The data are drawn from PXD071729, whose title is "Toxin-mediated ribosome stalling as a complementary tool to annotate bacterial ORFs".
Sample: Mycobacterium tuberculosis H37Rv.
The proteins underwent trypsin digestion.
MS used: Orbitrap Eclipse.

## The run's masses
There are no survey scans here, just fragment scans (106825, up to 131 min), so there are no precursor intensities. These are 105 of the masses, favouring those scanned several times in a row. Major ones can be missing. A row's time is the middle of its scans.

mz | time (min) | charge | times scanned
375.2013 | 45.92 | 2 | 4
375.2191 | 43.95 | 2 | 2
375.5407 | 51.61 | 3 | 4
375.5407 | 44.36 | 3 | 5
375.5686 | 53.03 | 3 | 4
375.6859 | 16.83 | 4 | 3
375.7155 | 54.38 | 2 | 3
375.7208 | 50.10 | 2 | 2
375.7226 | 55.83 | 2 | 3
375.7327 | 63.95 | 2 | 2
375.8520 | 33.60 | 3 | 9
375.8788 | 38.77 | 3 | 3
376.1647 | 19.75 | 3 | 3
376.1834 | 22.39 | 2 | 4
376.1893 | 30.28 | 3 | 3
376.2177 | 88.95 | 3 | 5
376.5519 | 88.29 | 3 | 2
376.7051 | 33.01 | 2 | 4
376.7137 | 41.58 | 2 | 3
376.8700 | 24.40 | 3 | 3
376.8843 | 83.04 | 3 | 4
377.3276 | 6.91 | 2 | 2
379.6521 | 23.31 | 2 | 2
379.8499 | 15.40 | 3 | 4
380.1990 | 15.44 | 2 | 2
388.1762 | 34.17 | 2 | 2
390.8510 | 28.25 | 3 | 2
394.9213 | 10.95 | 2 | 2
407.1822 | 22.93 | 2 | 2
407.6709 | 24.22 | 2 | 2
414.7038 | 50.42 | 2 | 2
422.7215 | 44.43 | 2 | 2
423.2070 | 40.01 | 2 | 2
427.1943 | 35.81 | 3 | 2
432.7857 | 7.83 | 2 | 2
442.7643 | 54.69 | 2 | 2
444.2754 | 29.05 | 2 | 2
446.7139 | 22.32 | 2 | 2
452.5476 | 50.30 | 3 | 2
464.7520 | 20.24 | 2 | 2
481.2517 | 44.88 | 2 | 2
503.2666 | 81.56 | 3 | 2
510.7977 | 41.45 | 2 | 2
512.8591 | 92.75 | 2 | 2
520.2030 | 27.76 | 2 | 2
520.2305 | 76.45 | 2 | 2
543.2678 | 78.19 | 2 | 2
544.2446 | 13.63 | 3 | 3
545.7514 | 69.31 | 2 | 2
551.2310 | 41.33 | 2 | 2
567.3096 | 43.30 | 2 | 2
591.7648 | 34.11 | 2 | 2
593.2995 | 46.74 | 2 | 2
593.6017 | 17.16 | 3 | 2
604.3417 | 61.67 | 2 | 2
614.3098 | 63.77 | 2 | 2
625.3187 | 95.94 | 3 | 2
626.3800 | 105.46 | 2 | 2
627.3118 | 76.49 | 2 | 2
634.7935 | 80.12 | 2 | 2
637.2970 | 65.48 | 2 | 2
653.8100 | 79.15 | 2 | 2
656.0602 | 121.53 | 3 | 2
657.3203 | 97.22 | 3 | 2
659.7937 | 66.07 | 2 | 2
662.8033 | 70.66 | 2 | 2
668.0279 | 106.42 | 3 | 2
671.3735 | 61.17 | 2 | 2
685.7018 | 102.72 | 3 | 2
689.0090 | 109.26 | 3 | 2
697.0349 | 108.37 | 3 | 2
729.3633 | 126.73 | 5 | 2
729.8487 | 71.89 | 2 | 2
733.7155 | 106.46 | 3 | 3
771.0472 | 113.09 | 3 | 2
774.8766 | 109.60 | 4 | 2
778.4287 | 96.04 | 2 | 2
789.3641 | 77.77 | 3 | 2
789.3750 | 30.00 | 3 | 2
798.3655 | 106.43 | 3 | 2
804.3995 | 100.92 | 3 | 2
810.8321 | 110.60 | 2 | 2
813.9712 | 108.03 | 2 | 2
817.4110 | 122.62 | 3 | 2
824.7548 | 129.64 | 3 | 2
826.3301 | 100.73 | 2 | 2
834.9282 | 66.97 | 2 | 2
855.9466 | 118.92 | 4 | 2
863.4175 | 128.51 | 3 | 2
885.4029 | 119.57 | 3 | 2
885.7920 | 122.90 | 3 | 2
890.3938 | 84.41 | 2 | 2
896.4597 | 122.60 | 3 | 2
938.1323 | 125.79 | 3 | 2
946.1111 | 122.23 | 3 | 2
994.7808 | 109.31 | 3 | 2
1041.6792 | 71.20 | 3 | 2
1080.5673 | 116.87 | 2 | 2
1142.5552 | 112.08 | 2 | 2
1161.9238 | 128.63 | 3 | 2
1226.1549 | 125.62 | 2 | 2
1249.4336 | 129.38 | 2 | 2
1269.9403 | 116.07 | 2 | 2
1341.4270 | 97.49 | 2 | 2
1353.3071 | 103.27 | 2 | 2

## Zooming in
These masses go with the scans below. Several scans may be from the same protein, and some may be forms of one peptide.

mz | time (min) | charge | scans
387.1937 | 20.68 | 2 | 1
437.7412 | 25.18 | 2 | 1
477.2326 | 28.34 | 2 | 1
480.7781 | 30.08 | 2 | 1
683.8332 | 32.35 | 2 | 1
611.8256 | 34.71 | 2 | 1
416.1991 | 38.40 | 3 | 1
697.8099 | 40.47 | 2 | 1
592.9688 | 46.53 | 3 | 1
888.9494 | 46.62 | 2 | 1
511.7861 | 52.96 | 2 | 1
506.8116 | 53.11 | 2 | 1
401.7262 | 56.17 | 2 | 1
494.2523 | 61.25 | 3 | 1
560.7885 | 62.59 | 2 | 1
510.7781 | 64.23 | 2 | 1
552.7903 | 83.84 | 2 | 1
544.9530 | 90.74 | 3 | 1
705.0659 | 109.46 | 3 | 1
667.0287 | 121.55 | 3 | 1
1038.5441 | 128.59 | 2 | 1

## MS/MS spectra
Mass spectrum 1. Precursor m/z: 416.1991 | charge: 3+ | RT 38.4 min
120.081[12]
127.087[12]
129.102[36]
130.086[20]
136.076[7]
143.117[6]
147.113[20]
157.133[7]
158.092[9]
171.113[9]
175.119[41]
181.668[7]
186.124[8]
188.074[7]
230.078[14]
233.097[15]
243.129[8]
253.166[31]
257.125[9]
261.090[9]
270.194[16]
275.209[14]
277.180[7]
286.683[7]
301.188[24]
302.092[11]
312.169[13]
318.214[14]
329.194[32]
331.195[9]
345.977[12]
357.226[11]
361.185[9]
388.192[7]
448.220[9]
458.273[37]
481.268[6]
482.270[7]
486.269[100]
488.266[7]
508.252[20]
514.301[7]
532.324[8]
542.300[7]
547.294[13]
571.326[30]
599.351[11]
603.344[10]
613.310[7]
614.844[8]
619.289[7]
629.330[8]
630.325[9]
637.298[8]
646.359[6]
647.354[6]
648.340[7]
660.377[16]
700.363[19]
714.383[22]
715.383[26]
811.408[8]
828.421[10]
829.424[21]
Rank 1: DRGSPPEFADR (0.90)
Protein: Probable acyl-CoA dehydrogenase FadE31 (fadE31, I6YGH7)
Ions assigned: 175.12 y1 | 508.25 y4 | 120.08 Imm-F | 158.09 y1-NH3 | 257.13 b5^2+ | 361.19 y3 | 637.30 y5 | 619.29 y5-H2O

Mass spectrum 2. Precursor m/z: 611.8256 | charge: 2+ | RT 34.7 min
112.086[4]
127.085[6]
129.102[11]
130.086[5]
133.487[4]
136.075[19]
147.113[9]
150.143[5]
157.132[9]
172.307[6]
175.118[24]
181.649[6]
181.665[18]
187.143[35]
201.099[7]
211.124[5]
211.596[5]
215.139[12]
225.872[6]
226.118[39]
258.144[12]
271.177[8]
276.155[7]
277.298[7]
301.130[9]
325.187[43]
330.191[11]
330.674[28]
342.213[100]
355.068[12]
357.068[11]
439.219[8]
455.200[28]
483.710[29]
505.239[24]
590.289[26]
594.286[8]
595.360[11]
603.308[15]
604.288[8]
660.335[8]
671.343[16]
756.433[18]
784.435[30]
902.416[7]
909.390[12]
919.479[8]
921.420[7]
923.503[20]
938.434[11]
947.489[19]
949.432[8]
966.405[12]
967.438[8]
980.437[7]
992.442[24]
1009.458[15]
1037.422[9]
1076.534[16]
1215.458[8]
Rank 1: LRETGNIYEK (0.90)
Protein: Arginine--tRNA ligase (argS, P9WFW5)
Ions assigned: 784.44 b7 | 136.08 Imm-Y | 947.49 b8 | 756.43 a7 | 671.34 b6 | 1076.53 b9 | 603.31 parent-NH3^2+ | 258.14 y2-H2O | 129.10 y1-H2O | 147.11 y1 | 439.22 y3 | 276.16 y2 | 130.09 y1-NH3 | 112.09 Imm-R-NH3

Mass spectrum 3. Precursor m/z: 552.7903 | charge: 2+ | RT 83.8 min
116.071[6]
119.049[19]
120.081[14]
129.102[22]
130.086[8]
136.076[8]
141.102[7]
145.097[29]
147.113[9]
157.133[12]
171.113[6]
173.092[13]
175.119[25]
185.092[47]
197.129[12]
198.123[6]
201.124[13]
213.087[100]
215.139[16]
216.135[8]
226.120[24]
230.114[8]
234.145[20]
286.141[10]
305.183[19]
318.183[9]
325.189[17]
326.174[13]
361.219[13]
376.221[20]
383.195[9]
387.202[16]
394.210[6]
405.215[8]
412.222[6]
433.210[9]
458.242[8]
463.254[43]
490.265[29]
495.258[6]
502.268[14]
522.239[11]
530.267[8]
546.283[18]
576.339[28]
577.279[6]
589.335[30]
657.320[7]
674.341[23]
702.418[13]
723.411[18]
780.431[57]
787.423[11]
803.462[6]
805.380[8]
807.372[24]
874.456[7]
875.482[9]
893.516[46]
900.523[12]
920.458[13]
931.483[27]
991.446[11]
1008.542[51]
Rank 1: ALIGLDSMER (0.90)
Protein: N-acetyltransferase Eis (eis, P9WFK7)
Ions assigned: 175.12 y1 | 807.37 y7 | 920.46 y8 | 157.13 a2 | 522.24 y4

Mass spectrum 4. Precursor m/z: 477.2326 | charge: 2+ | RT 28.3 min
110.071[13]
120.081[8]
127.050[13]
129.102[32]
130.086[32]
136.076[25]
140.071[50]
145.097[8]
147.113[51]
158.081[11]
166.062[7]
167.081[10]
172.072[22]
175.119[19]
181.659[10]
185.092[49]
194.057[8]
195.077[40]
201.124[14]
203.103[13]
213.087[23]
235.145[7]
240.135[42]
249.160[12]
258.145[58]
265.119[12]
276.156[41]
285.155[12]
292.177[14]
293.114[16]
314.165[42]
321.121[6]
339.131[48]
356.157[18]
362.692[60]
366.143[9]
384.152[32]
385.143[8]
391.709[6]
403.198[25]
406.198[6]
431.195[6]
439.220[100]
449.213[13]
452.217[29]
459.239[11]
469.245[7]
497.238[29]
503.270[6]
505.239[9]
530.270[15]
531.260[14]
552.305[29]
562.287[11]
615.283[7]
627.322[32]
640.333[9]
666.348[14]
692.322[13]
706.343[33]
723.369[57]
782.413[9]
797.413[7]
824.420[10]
Relative to scan 2, this peptide measures about 269.19 Da lighter. The peaks in common include scan 2's y1, y2 and y3.
Rank 1: ETGNIYEK (0.99)
Protein: Arginine--tRNA ligase (argS, P9WFW5)
Ions assigned: 439.22 y3 | 258.15 y2-H2O | 723.37 y6 | 147.11 y1 | 276.16 y2 | 706.34 y6-NH3 | 384.15 b4-H2O | 129.10 y1-H2O | 130.09 y1-NH3 | 497.24 b5-H2O | 552.31 y4 | 136.08 Imm-Y | 213.09 b2-H2O | 666.35 y5 | 203.10 a2 | 285.16 internal GNI | 824.42 y7 | 406.20 internal IYE

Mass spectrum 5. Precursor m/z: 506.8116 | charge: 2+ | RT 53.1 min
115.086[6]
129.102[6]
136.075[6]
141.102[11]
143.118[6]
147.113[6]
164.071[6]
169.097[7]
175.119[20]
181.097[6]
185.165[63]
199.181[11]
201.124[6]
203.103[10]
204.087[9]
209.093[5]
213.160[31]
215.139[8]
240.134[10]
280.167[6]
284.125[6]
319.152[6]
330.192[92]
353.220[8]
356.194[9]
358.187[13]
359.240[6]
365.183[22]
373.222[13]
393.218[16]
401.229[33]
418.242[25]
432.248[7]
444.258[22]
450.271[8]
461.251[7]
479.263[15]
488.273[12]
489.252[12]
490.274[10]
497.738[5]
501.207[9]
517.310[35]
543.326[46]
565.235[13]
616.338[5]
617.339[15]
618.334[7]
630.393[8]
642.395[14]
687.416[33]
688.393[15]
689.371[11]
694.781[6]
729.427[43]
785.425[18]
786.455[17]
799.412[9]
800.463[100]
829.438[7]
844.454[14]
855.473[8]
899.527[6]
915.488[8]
Rank 1: LVASVVAPTR (0.99)
Protein: Enoyl-CoA hydratase ChsH3 (chsH3, Q6MWW2)
Ions assigned: 800.46 y8 | 185.17 a2 | 543.33 y5 | 729.43 y7 | 213.16 b2 | 444.26 y4 | 175.12 y1 | 642.40 y6 | 373.22 y3 | 356.19 y3-NH3 | 353.22 b4-H2O | 450.27 y9^2+ | 899.53 y9

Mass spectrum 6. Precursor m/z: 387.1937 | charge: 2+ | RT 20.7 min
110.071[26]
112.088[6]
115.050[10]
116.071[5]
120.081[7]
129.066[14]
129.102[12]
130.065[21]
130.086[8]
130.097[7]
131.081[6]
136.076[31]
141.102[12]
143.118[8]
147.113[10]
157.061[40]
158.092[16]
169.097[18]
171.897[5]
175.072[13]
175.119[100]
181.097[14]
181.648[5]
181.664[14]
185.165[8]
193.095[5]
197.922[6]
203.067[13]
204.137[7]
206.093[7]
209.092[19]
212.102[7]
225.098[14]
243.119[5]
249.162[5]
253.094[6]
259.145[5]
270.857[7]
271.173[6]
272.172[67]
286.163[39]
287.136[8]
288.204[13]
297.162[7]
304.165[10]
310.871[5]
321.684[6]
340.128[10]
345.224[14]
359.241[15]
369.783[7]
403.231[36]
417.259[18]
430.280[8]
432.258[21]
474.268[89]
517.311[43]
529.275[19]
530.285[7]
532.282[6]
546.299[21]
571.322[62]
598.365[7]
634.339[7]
Rank 1: SDPAVER (0.99)
Protein: Probable acyl-CoA dehydrogenase FadE31 (fadE31, I6YGH7)
Ions assigned: 175.12 y1 | 474.27 y4 | 571.32 y5 | 286.16 y5^2+ | 403.23 y3 | 158.09 y1-NH3 | 175.07 a2 | 203.07 b2 | 304.17 y2 | 287.14 y2-NH3 | 112.09 Imm-R-NH3

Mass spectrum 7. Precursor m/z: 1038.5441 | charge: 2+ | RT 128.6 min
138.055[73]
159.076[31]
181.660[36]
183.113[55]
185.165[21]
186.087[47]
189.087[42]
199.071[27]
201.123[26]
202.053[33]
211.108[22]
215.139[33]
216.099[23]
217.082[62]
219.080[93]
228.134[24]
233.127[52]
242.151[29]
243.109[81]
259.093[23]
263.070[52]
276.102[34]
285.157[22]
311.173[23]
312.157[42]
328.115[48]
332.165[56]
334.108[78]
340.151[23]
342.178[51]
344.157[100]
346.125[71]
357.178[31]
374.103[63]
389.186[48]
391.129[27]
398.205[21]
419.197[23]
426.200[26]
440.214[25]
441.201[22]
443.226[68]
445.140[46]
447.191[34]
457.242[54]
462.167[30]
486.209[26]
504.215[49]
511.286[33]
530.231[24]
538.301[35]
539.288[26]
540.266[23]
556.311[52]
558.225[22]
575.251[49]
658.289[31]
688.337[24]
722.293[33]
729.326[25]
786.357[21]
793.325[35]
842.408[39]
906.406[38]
Rank 1: unknown

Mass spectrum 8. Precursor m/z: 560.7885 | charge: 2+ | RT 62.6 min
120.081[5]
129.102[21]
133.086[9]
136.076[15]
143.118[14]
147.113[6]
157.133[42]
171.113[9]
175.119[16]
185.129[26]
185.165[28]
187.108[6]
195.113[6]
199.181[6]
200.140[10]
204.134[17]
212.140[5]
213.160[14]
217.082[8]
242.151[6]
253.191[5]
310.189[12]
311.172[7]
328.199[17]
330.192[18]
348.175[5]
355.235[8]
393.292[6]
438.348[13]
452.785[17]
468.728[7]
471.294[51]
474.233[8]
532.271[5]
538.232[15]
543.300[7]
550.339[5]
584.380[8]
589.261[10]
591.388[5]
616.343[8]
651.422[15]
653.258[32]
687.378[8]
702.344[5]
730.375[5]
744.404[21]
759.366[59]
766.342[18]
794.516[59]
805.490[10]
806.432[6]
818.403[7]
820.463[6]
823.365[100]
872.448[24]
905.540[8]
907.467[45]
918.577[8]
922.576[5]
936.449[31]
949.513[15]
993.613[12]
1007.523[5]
Relative to scan 3, the neutral mass is about 16.00 Da heavier. The peaks in common include scan 3's y1. Moved by the same mass: that scan's y4 to 538.23, y7 to 823.37, y8 to 936.45.
Rank 1: ALIGLDSM[Oxidation]ER (0.99)
Protein: N-acetyltransferase Eis (eis, P9WFK7)
Ions assigned: 823.37 y7 | 759.37 y7-CH4SO | 157.13 a2 | 653.26 y5 | 936.45 y8 | 185.13 b2 | 872.45 y8-CH4SO | 766.34 y6 | 175.12 y1 | 538.23 y4 | 589.26 y5-CH4SO | 474.23 y4-CH4SO | 355.24 b4 | 468.73 y8^2+ | 702.34 y6-CH4SO
Likely also present: KAQPLLPGIGK, 2+, precursor 561.36. Ions: 147.11 y1 | 200.14 b2 | 204.13 y2 | 328.20 b3 | 471.29 y5 | 584.38 y6 | 651.42 b6 | 794.52 y8 | 918.58 b9 | 922.58 y9 | 993.61 y10

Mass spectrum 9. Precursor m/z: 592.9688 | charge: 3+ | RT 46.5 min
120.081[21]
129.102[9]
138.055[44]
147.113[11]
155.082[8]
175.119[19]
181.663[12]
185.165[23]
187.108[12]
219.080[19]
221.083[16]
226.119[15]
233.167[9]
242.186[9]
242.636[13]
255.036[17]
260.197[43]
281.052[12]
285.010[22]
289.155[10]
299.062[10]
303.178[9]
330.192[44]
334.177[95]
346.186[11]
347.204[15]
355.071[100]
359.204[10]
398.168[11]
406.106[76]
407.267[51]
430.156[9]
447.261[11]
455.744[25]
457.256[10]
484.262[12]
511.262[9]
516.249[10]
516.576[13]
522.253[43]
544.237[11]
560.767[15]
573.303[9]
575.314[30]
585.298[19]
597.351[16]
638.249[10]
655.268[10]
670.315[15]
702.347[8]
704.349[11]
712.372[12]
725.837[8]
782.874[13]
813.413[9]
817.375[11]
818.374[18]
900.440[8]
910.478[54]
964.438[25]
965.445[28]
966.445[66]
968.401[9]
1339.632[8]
Rank 1: VLPQGDEQPTDLHTAR (0.99)
Protein: Arginine--tRNA ligase (argS, P9WFW5)
Ions assigned: 910.48 y8 | 522.25 y14^3+ | 455.74 y8^2+ | 185.17 a2 | 175.12 y1 | 597.35 y5 | 347.20 y3 | 670.32 y12^2+ | 242.64 y4^2+ | 782.87 y14^2+ | 484.26 y4 | 712.37 y6 | 511.26 y9-NH3^2+ | 813.41 y7 | 1339.63 y12 | 725.84 y13-NH3^2+
Likely also present: AM[Oxidation]FDEVDSPR, 2+, precursor 591.76. Ions: 219.08 b2 | 359.20 y3 | 573.30 y5 | 702.35 y6 | 817.38 y7 | 964.44 y8

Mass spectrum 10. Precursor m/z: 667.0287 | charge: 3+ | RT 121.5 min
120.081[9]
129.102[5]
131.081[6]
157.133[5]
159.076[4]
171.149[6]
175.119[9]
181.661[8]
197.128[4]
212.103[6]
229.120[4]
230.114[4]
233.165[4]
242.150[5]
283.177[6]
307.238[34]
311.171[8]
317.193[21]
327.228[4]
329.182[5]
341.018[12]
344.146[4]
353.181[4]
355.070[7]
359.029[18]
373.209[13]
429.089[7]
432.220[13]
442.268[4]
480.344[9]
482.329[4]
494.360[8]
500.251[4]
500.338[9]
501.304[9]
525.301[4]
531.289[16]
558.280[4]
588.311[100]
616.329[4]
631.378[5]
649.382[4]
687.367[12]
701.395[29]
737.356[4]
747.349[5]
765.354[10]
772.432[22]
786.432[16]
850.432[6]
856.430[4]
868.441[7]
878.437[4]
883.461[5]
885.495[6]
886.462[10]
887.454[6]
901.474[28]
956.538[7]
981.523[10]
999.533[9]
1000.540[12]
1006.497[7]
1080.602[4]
Rank 1: AGTVLTLDDLVEAIGVDAAR (0.99)
Protein: Arginine--tRNA ligase (argS, P9WFW5)
Ions assigned: 588.31 y6 | 701.40 y7 | 901.47 y9 | 772.43 y8 | 317.19 y3 | 531.29 y5 | 432.22 y4 | 1000.54 y10 | 981.52 b10-H2O | 175.12 y1 | 999.53 b10 | 311.17 b4-H2O | 868.44 b9-H2O | 131.08 internal GT-CO | 212.10 b3-H2O | 883.46 y9-H2O | 242.15 internal AIG | 329.18 b4 | 229.12 internal LD | 1080.60 b11-H2O | 442.27 b5 | 230.11 b3 | 525.30 b6-H2O | 159.08 internal GT | 344.15 internal LDD

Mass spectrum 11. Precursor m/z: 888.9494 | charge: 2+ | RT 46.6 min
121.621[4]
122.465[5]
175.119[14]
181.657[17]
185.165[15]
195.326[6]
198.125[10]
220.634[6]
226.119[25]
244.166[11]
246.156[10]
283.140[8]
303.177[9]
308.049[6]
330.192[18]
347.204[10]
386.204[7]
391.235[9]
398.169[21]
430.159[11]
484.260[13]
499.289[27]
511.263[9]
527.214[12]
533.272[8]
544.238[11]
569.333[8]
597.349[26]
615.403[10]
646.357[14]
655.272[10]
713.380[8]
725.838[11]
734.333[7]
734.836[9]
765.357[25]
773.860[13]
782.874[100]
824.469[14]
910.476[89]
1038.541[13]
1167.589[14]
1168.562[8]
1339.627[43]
The same neutral mass as scan 9, at another charge and at about the same time. Shared peaks include that scan's y1, y3, y4, y5, y8, y12 and y14^2+.
Rank 1: VLPQGDEQPTDLHTAR (0.99)
Protein: Arginine--tRNA ligase (argS, P9WFW5)
Ions assigned: 782.87 y14^2+ | 910.48 y8 | 1339.63 y12 | 597.35 y5 | 226.12 internal PQ | 398.17 internal PQGD | 185.17 a2 | 175.12 y1 | 1167.59 y10 | 773.86 y14-H2O^2+ | 1038.54 y9 | 484.26 y4 | 527.21 internal PQGDE | 430.16 internal QGDE | 725.84 y13-NH3^2+ | 246.16 y2 | 198.13 internal PQ-CO | 655.27 internal PQGDEQ | 347.20 y3 | 511.26 y9-NH3^2+ | 283.14 internal PQG

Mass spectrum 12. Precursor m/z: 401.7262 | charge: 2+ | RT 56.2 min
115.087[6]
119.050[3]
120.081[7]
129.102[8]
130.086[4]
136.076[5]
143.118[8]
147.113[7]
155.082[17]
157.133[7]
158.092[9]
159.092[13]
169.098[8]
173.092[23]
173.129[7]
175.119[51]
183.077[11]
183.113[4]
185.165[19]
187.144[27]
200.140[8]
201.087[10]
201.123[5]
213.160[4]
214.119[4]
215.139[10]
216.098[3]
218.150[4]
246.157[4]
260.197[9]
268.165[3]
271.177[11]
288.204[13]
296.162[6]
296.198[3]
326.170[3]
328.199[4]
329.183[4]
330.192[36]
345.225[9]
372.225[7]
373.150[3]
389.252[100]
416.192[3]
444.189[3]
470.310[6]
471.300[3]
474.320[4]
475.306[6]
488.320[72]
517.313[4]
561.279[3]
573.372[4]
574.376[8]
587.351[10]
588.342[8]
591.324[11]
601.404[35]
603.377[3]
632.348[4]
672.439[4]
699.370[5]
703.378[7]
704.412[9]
Rank 1: VADAWIK (0.90)
Protein: Probable acyl-CoA dehydrogenase FadE31 (fadE31, I6YGH7)
Ions assigned: 159.09 Imm-W | 260.20 y2 | 143.12 a2 | 129.10 y1-H2O | 703.38 y6 | 147.11 y1 | 130.09 y1-NH3 | 517.31 y4
Likely also present: EALVTIR, 2+, precursor 401.25. Ions: 175.12 y1 | 201.09 b2 | 288.20 y2 | 389.25 y3 | 488.32 y4 | 601.40 y5 | 672.44 y6

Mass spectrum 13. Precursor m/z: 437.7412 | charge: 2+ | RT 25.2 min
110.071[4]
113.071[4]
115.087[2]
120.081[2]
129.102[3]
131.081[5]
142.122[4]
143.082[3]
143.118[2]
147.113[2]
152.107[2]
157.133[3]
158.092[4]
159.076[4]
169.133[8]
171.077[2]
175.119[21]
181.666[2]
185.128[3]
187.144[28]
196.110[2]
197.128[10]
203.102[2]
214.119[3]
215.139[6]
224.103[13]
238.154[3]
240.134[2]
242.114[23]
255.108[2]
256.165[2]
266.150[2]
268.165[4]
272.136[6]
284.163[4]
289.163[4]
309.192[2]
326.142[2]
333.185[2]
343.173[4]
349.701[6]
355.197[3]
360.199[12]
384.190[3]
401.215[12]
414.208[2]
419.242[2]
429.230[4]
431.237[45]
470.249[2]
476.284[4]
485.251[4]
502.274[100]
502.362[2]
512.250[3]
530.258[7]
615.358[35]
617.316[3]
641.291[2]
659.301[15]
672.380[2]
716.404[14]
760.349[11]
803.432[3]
Rank 1: ASTLAAANR (0.99)
Protein: N-acetyltransferase Eis (eis, P9WFK7)
Ions assigned: 502.27 y5 | 431.24 y4 | 615.36 y6 | 187.14 internal TL-CO | 242.11 b3-H2O | 175.12 y1 | 716.40 y7 | 360.20 y3 | 197.13 internal TL-H2O | 215.14 internal TL | 349.70 y7-H2O^2+ | 272.14 y2-NH3 | 131.08 a2 | 343.17 y3-NH3 | 485.25 y5-NH3 | 159.08 b2 | 158.09 y1-NH3 | 289.16 y2 | 429.23 parent-NH3^2+ | 185.13 internal LA | 143.08 internal AA | 157.13 internal LA-CO | 803.43 y8 | 214.12 internal AAA | 355.20 b4-H2O | 115.09 internal AA-CO | 256.17 internal LAA | 414.21 y4-NH3

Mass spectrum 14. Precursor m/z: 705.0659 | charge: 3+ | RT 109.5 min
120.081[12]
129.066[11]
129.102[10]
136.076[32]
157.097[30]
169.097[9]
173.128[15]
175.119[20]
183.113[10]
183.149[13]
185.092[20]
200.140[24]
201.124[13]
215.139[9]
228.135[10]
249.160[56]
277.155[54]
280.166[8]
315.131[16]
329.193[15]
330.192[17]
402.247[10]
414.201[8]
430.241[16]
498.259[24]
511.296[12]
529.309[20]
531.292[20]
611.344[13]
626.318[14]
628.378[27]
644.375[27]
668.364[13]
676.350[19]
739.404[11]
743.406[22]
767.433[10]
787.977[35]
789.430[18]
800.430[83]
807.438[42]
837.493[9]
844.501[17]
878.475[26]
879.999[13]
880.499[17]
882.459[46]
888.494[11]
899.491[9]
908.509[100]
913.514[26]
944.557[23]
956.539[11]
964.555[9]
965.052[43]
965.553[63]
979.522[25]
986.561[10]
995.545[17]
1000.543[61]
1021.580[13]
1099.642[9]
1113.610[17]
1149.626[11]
Rank 1: SPLGASRPVVGLTAYLEQVR (0.99)
Protein: Putative glutamine amidotransferase Rv2859c (Rv2859c, O33341)
Ions assigned: 908.51 y17^2+ | 965.55 y18^2+ 13C | 965.05 y18^2+ | 807.44 y6 | 136.08 Imm-Y | 157.10 a2 | 644.38 y5 | 878.48 y7 | 979.52 y8 | 531.29 y4 | 175.12 y1 | 185.09 b2 | 789.43 y6-H2O | 880.50 y16^2+ 13C | 880.00 y16^2+ | 1021.58 b11 | 511.30 b11^2+ | 956.54 y18-NH3^2+ | 1149.63 y10 | 402.25 y3 | 964.56 b10 | 280.17 b3-H2O

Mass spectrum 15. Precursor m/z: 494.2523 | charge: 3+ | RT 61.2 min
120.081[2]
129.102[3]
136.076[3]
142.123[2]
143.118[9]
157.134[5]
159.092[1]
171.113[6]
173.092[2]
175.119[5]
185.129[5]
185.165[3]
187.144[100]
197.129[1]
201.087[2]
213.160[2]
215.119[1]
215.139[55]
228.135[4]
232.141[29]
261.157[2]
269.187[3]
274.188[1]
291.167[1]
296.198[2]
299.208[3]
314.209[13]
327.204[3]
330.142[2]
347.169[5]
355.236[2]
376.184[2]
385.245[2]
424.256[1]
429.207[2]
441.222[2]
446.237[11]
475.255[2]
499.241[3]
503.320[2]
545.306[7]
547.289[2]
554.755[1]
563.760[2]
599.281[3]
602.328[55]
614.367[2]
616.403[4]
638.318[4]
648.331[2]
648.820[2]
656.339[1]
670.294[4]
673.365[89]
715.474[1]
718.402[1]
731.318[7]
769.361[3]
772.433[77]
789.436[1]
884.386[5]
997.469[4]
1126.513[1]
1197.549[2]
Rank 1: IAVAELDVNDHER (0.90)
Protein: Uncharacterized oxidoreductase Rv0945 (Rv0945, P9WGR7)
Ions assigned: 157.13 a2 | 884.39 y7 | 175.12 y1 | 185.13 b2 | 670.29 y5 | 997.47 y8 | 599.28 y10^2+ | 769.36 y6 | 499.24 y8^2+ | 441.22 y3 | 648.82 y11^2+ | 355.24 b4 | 1197.55 y10 | 563.76 y9^2+ | 376.18 y6-H2O^2+ | 554.76 y9-H2O^2+ | 1126.51 y9
Likely also present: TLVAGVVDGR, 2+, precursor 493.79. Ions: 215.14 b2 | 232.14 y2 | 314.21 b3 | 347.17 y3 | 385.25 b4 | 446.24 y4 | 545.31 y5 | 602.33 y6 | 673.37 y7 | 772.43 y8

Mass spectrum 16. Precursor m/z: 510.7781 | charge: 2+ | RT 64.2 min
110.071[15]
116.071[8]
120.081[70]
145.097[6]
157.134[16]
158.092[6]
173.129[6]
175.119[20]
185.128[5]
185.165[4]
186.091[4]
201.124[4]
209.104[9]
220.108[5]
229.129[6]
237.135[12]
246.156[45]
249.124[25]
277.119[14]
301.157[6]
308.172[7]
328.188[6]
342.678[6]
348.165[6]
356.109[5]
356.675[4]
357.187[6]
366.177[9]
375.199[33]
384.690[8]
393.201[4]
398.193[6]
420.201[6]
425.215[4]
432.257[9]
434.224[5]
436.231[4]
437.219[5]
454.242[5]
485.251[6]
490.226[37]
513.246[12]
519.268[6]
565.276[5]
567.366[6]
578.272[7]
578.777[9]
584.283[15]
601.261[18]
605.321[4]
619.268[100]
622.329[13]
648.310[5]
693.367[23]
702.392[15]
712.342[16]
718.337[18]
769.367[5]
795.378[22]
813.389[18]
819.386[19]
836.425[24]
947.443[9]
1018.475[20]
Rank 1: AILGDFASAR (0.30); none of these (0.70)
Protein: Probable arabinosyltransferase B (embB, A0A024CC13), if the peptide is right
Ions assigned: 120.08 Imm-F | 246.16 y2 | 836.43 y8 | 175.12 y1 | 819.39 y8-NH3 | 157.13 a2 | 229.13 y2-NH3 | 158.09 y1-NH3 | 648.31 y6-H2O | 185.13 b2
Likely also present: FEVHAQTVEDEAR, 3+, precursor 510.91. Ions: 277.12 b2 | 375.20 y3 | 490.23 y4 | 513.25 b4 | 584.28 b5 | 619.27 y5 | 712.34 b6 | 718.34 y6 | 813.39 b7 | 947.44 y8 | 1018.48 y9

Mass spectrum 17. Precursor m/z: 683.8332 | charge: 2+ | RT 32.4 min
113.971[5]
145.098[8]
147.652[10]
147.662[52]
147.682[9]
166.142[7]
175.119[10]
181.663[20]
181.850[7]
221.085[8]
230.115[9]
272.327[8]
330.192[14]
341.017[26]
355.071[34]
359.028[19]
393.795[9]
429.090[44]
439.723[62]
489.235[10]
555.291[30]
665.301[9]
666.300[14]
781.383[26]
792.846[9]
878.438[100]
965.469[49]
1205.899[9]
Rank 1: TATQSPPEPAPDR (0.90)
Protein: Beta-dihydromenaquinone-9 omega-hydroxylase (cyp128, P9WPN7)
Ions assigned: 878.44 y8 | 439.72 y8^2+ | 965.47 y9 | 555.29 y5 | 781.38 y7 | 175.12 y1 | 489.24 b5 | 230.12 internal TQ | 145.10 a2

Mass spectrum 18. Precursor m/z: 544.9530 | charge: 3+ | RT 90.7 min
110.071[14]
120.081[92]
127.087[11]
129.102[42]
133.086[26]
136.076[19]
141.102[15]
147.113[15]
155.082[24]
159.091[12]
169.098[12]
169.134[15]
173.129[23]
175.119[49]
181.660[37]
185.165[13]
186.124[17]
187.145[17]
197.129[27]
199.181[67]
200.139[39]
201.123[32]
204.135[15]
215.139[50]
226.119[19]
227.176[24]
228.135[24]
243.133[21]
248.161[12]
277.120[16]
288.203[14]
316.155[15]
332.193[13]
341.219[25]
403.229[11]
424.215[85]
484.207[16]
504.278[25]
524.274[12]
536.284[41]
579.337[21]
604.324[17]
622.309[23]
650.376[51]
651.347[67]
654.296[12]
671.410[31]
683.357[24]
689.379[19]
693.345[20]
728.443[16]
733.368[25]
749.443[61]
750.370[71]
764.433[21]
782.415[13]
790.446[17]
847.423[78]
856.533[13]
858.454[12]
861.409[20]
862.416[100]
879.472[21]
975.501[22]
Rank 1: VAPAAEDVPVFPTYR via the M+1 peak (0.90)
Protein: Putative aminoglycoside phosphotransferase (Rv3168, P9WI99)
Ions assigned: 120.08 Imm-F | 175.12 y1 | 536.28 y4 | 683.36 y5 | 879.47 y7 | 136.08 Imm-Y | 782.42 y6

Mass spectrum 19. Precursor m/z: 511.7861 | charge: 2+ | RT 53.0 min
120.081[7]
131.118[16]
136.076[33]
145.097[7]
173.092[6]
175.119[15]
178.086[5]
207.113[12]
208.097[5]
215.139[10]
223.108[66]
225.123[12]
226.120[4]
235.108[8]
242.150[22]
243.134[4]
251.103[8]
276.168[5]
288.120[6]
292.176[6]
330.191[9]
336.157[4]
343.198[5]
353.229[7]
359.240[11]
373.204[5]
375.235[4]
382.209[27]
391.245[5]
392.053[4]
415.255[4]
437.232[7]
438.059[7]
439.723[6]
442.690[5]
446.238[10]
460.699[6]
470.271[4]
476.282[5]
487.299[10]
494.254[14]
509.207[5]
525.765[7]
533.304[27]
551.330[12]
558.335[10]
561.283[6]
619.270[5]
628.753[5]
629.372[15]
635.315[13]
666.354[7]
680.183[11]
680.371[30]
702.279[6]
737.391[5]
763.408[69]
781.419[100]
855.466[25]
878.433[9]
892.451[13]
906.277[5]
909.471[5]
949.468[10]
Rank 1: LQTFGTVTR (0.99)
Protein: Probable acyl-CoA dehydrogenase FadE31 (fadE31, I6YGH7)
Ions assigned: 781.42 y7 | 763.41 y7-H2O | 680.37 y6 | 533.30 y5 | 382.21 y7-H2O^2+ | 242.15 b2 | 175.12 y1 | 892.45 y8-NH3 | 225.12 b2-NH3 | 446.24 y8-H2O^2+ | 120.08 Imm-F | 909.47 y8 | 476.28 y4 | 343.20 b3 | 276.17 y2 | 375.24 y3
Likely also present: SYYATADPDTFRK, 3+, precursor 512.24. Ions: 251.10 b2 | 551.33 y4 | 666.35 y5 | 878.43 y7 | 949.47 y8

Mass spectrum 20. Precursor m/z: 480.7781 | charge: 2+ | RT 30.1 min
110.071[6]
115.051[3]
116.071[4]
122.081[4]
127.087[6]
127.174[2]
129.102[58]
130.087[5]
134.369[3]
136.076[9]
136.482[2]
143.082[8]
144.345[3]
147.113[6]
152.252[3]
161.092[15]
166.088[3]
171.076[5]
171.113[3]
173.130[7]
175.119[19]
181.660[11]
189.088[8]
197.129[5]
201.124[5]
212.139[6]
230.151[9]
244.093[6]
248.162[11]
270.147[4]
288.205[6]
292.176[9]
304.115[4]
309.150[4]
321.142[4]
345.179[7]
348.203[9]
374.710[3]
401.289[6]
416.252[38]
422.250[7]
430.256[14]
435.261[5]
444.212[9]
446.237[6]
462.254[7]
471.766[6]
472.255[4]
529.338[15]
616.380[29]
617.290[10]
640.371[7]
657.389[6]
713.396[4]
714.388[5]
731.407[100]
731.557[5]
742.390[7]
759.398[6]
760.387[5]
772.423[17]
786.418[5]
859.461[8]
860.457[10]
Rank 1: TKDSQLLR (0.99)
Protein: N-acetyltransferase Eis (eis, P9WFK7)
Ions assigned: 731.41 y6 | 616.38 y5 | 175.12 y1 | 430.26 y7^2+ | 444.21 internal DSQL | 230.15 b2 | 345.18 b3 | 288.21 y2 | 212.14 b2-H2O | 401.29 y3 | 714.39 y6-NH3 | 713.40 y6-H2O
Likely also present: TSDQLPATK, 2+, precursor 480.75. Ions: 147.11 y1 | 189.09 b2 | 248.16 y2 | 304.12 b3 | 416.25 y4 | 529.34 y5 | 772.42 y7 | 859.46 y8

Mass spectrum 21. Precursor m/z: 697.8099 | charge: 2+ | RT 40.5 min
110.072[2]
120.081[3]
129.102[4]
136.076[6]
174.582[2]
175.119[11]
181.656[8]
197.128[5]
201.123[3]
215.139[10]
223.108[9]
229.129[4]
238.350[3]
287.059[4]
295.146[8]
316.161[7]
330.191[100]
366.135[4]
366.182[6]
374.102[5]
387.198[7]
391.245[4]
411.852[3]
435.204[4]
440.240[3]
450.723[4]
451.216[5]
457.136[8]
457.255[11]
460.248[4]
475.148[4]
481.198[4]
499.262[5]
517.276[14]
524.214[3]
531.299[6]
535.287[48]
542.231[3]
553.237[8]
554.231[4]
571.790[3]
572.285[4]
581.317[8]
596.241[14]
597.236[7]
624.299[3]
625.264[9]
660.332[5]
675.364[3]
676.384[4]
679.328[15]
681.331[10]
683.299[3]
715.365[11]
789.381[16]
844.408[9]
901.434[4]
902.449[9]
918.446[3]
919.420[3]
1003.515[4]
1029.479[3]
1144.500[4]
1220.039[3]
Rank 1: EDM[Oxidation]TLEEAQNAK (0.90)
Protein: S-adenosylmethionine-dependent methyltransferase UmaA (umaA, Q6MX39)
Ions assigned: 789.38 y7 | 902.45 y8 | 660.33 y6 | 374.10 b3-H2O | 460.25 y4 | 129.10 y1-H2O | 1003.52 y9 | 475.15 b4-H2O | 201.12 y2-NH3

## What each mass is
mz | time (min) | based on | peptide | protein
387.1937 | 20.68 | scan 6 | SDPAVER | fadE31
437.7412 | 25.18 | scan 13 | ASTLAAANR | eis
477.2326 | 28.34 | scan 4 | ETGNIYEK | argS
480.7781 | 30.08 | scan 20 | TKDSQLLR | eis
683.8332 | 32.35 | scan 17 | TATQSPPEPAPDR | cyp128
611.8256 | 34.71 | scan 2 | LRETGNIYEK | argS
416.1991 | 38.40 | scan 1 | DRGSPPEFADR | fadE31
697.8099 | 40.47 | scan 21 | EDM[Oxidation]TLEEAQNAK | umaA
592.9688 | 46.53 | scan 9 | VLPQGDEQPTDLHTAR | argS
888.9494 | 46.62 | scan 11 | VLPQGDEQPTDLHTAR | argS
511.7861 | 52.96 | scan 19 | LQTFGTVTR | fadE31
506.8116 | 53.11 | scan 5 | LVASVVAPTR | chsH3
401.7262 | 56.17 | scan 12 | VADAWIK | fadE31
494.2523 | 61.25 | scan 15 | IAVAELDVNDHER | Rv0945
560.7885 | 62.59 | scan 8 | ALIGLDSM[Oxidation]ER | eis
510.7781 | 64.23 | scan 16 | AILGDFASAR (only a guess) | embB, if the peptide is right
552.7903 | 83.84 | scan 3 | ALIGLDSMER | eis
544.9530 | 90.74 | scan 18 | VAPAAEDVPVFPTYR via the M+1 peak | Rv3168
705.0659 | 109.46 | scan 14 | SPLGASRPVVGLTAYLEQVR | Rv2859c
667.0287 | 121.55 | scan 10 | AGTVLTLDDLVEAIGVDAAR | argS
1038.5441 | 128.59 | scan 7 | unassigned | -

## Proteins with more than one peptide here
- Scans 1, 6, 12 and 19: 4 peptides of Probable acyl-CoA dehydrogenase FadE31 (fadE31, I6YGH7). These scans cover residues 174-180, 267-284 and 290-298 of its 377 residues.
- Scans 2, 4, 9, 10 and 11: 4 peptides of Arginine--tRNA ligase (argS, P9WFW5). These scans cover residues 271-280, 379-398 and 509-524 of its 550 residues.
- Scans 3, 8, 13 and 20: 3 peptides of N-acetyltransferase Eis (eis, P9WFK7). These scans cover residues 255-264, 366-374 and 377-384 of its 402 residues.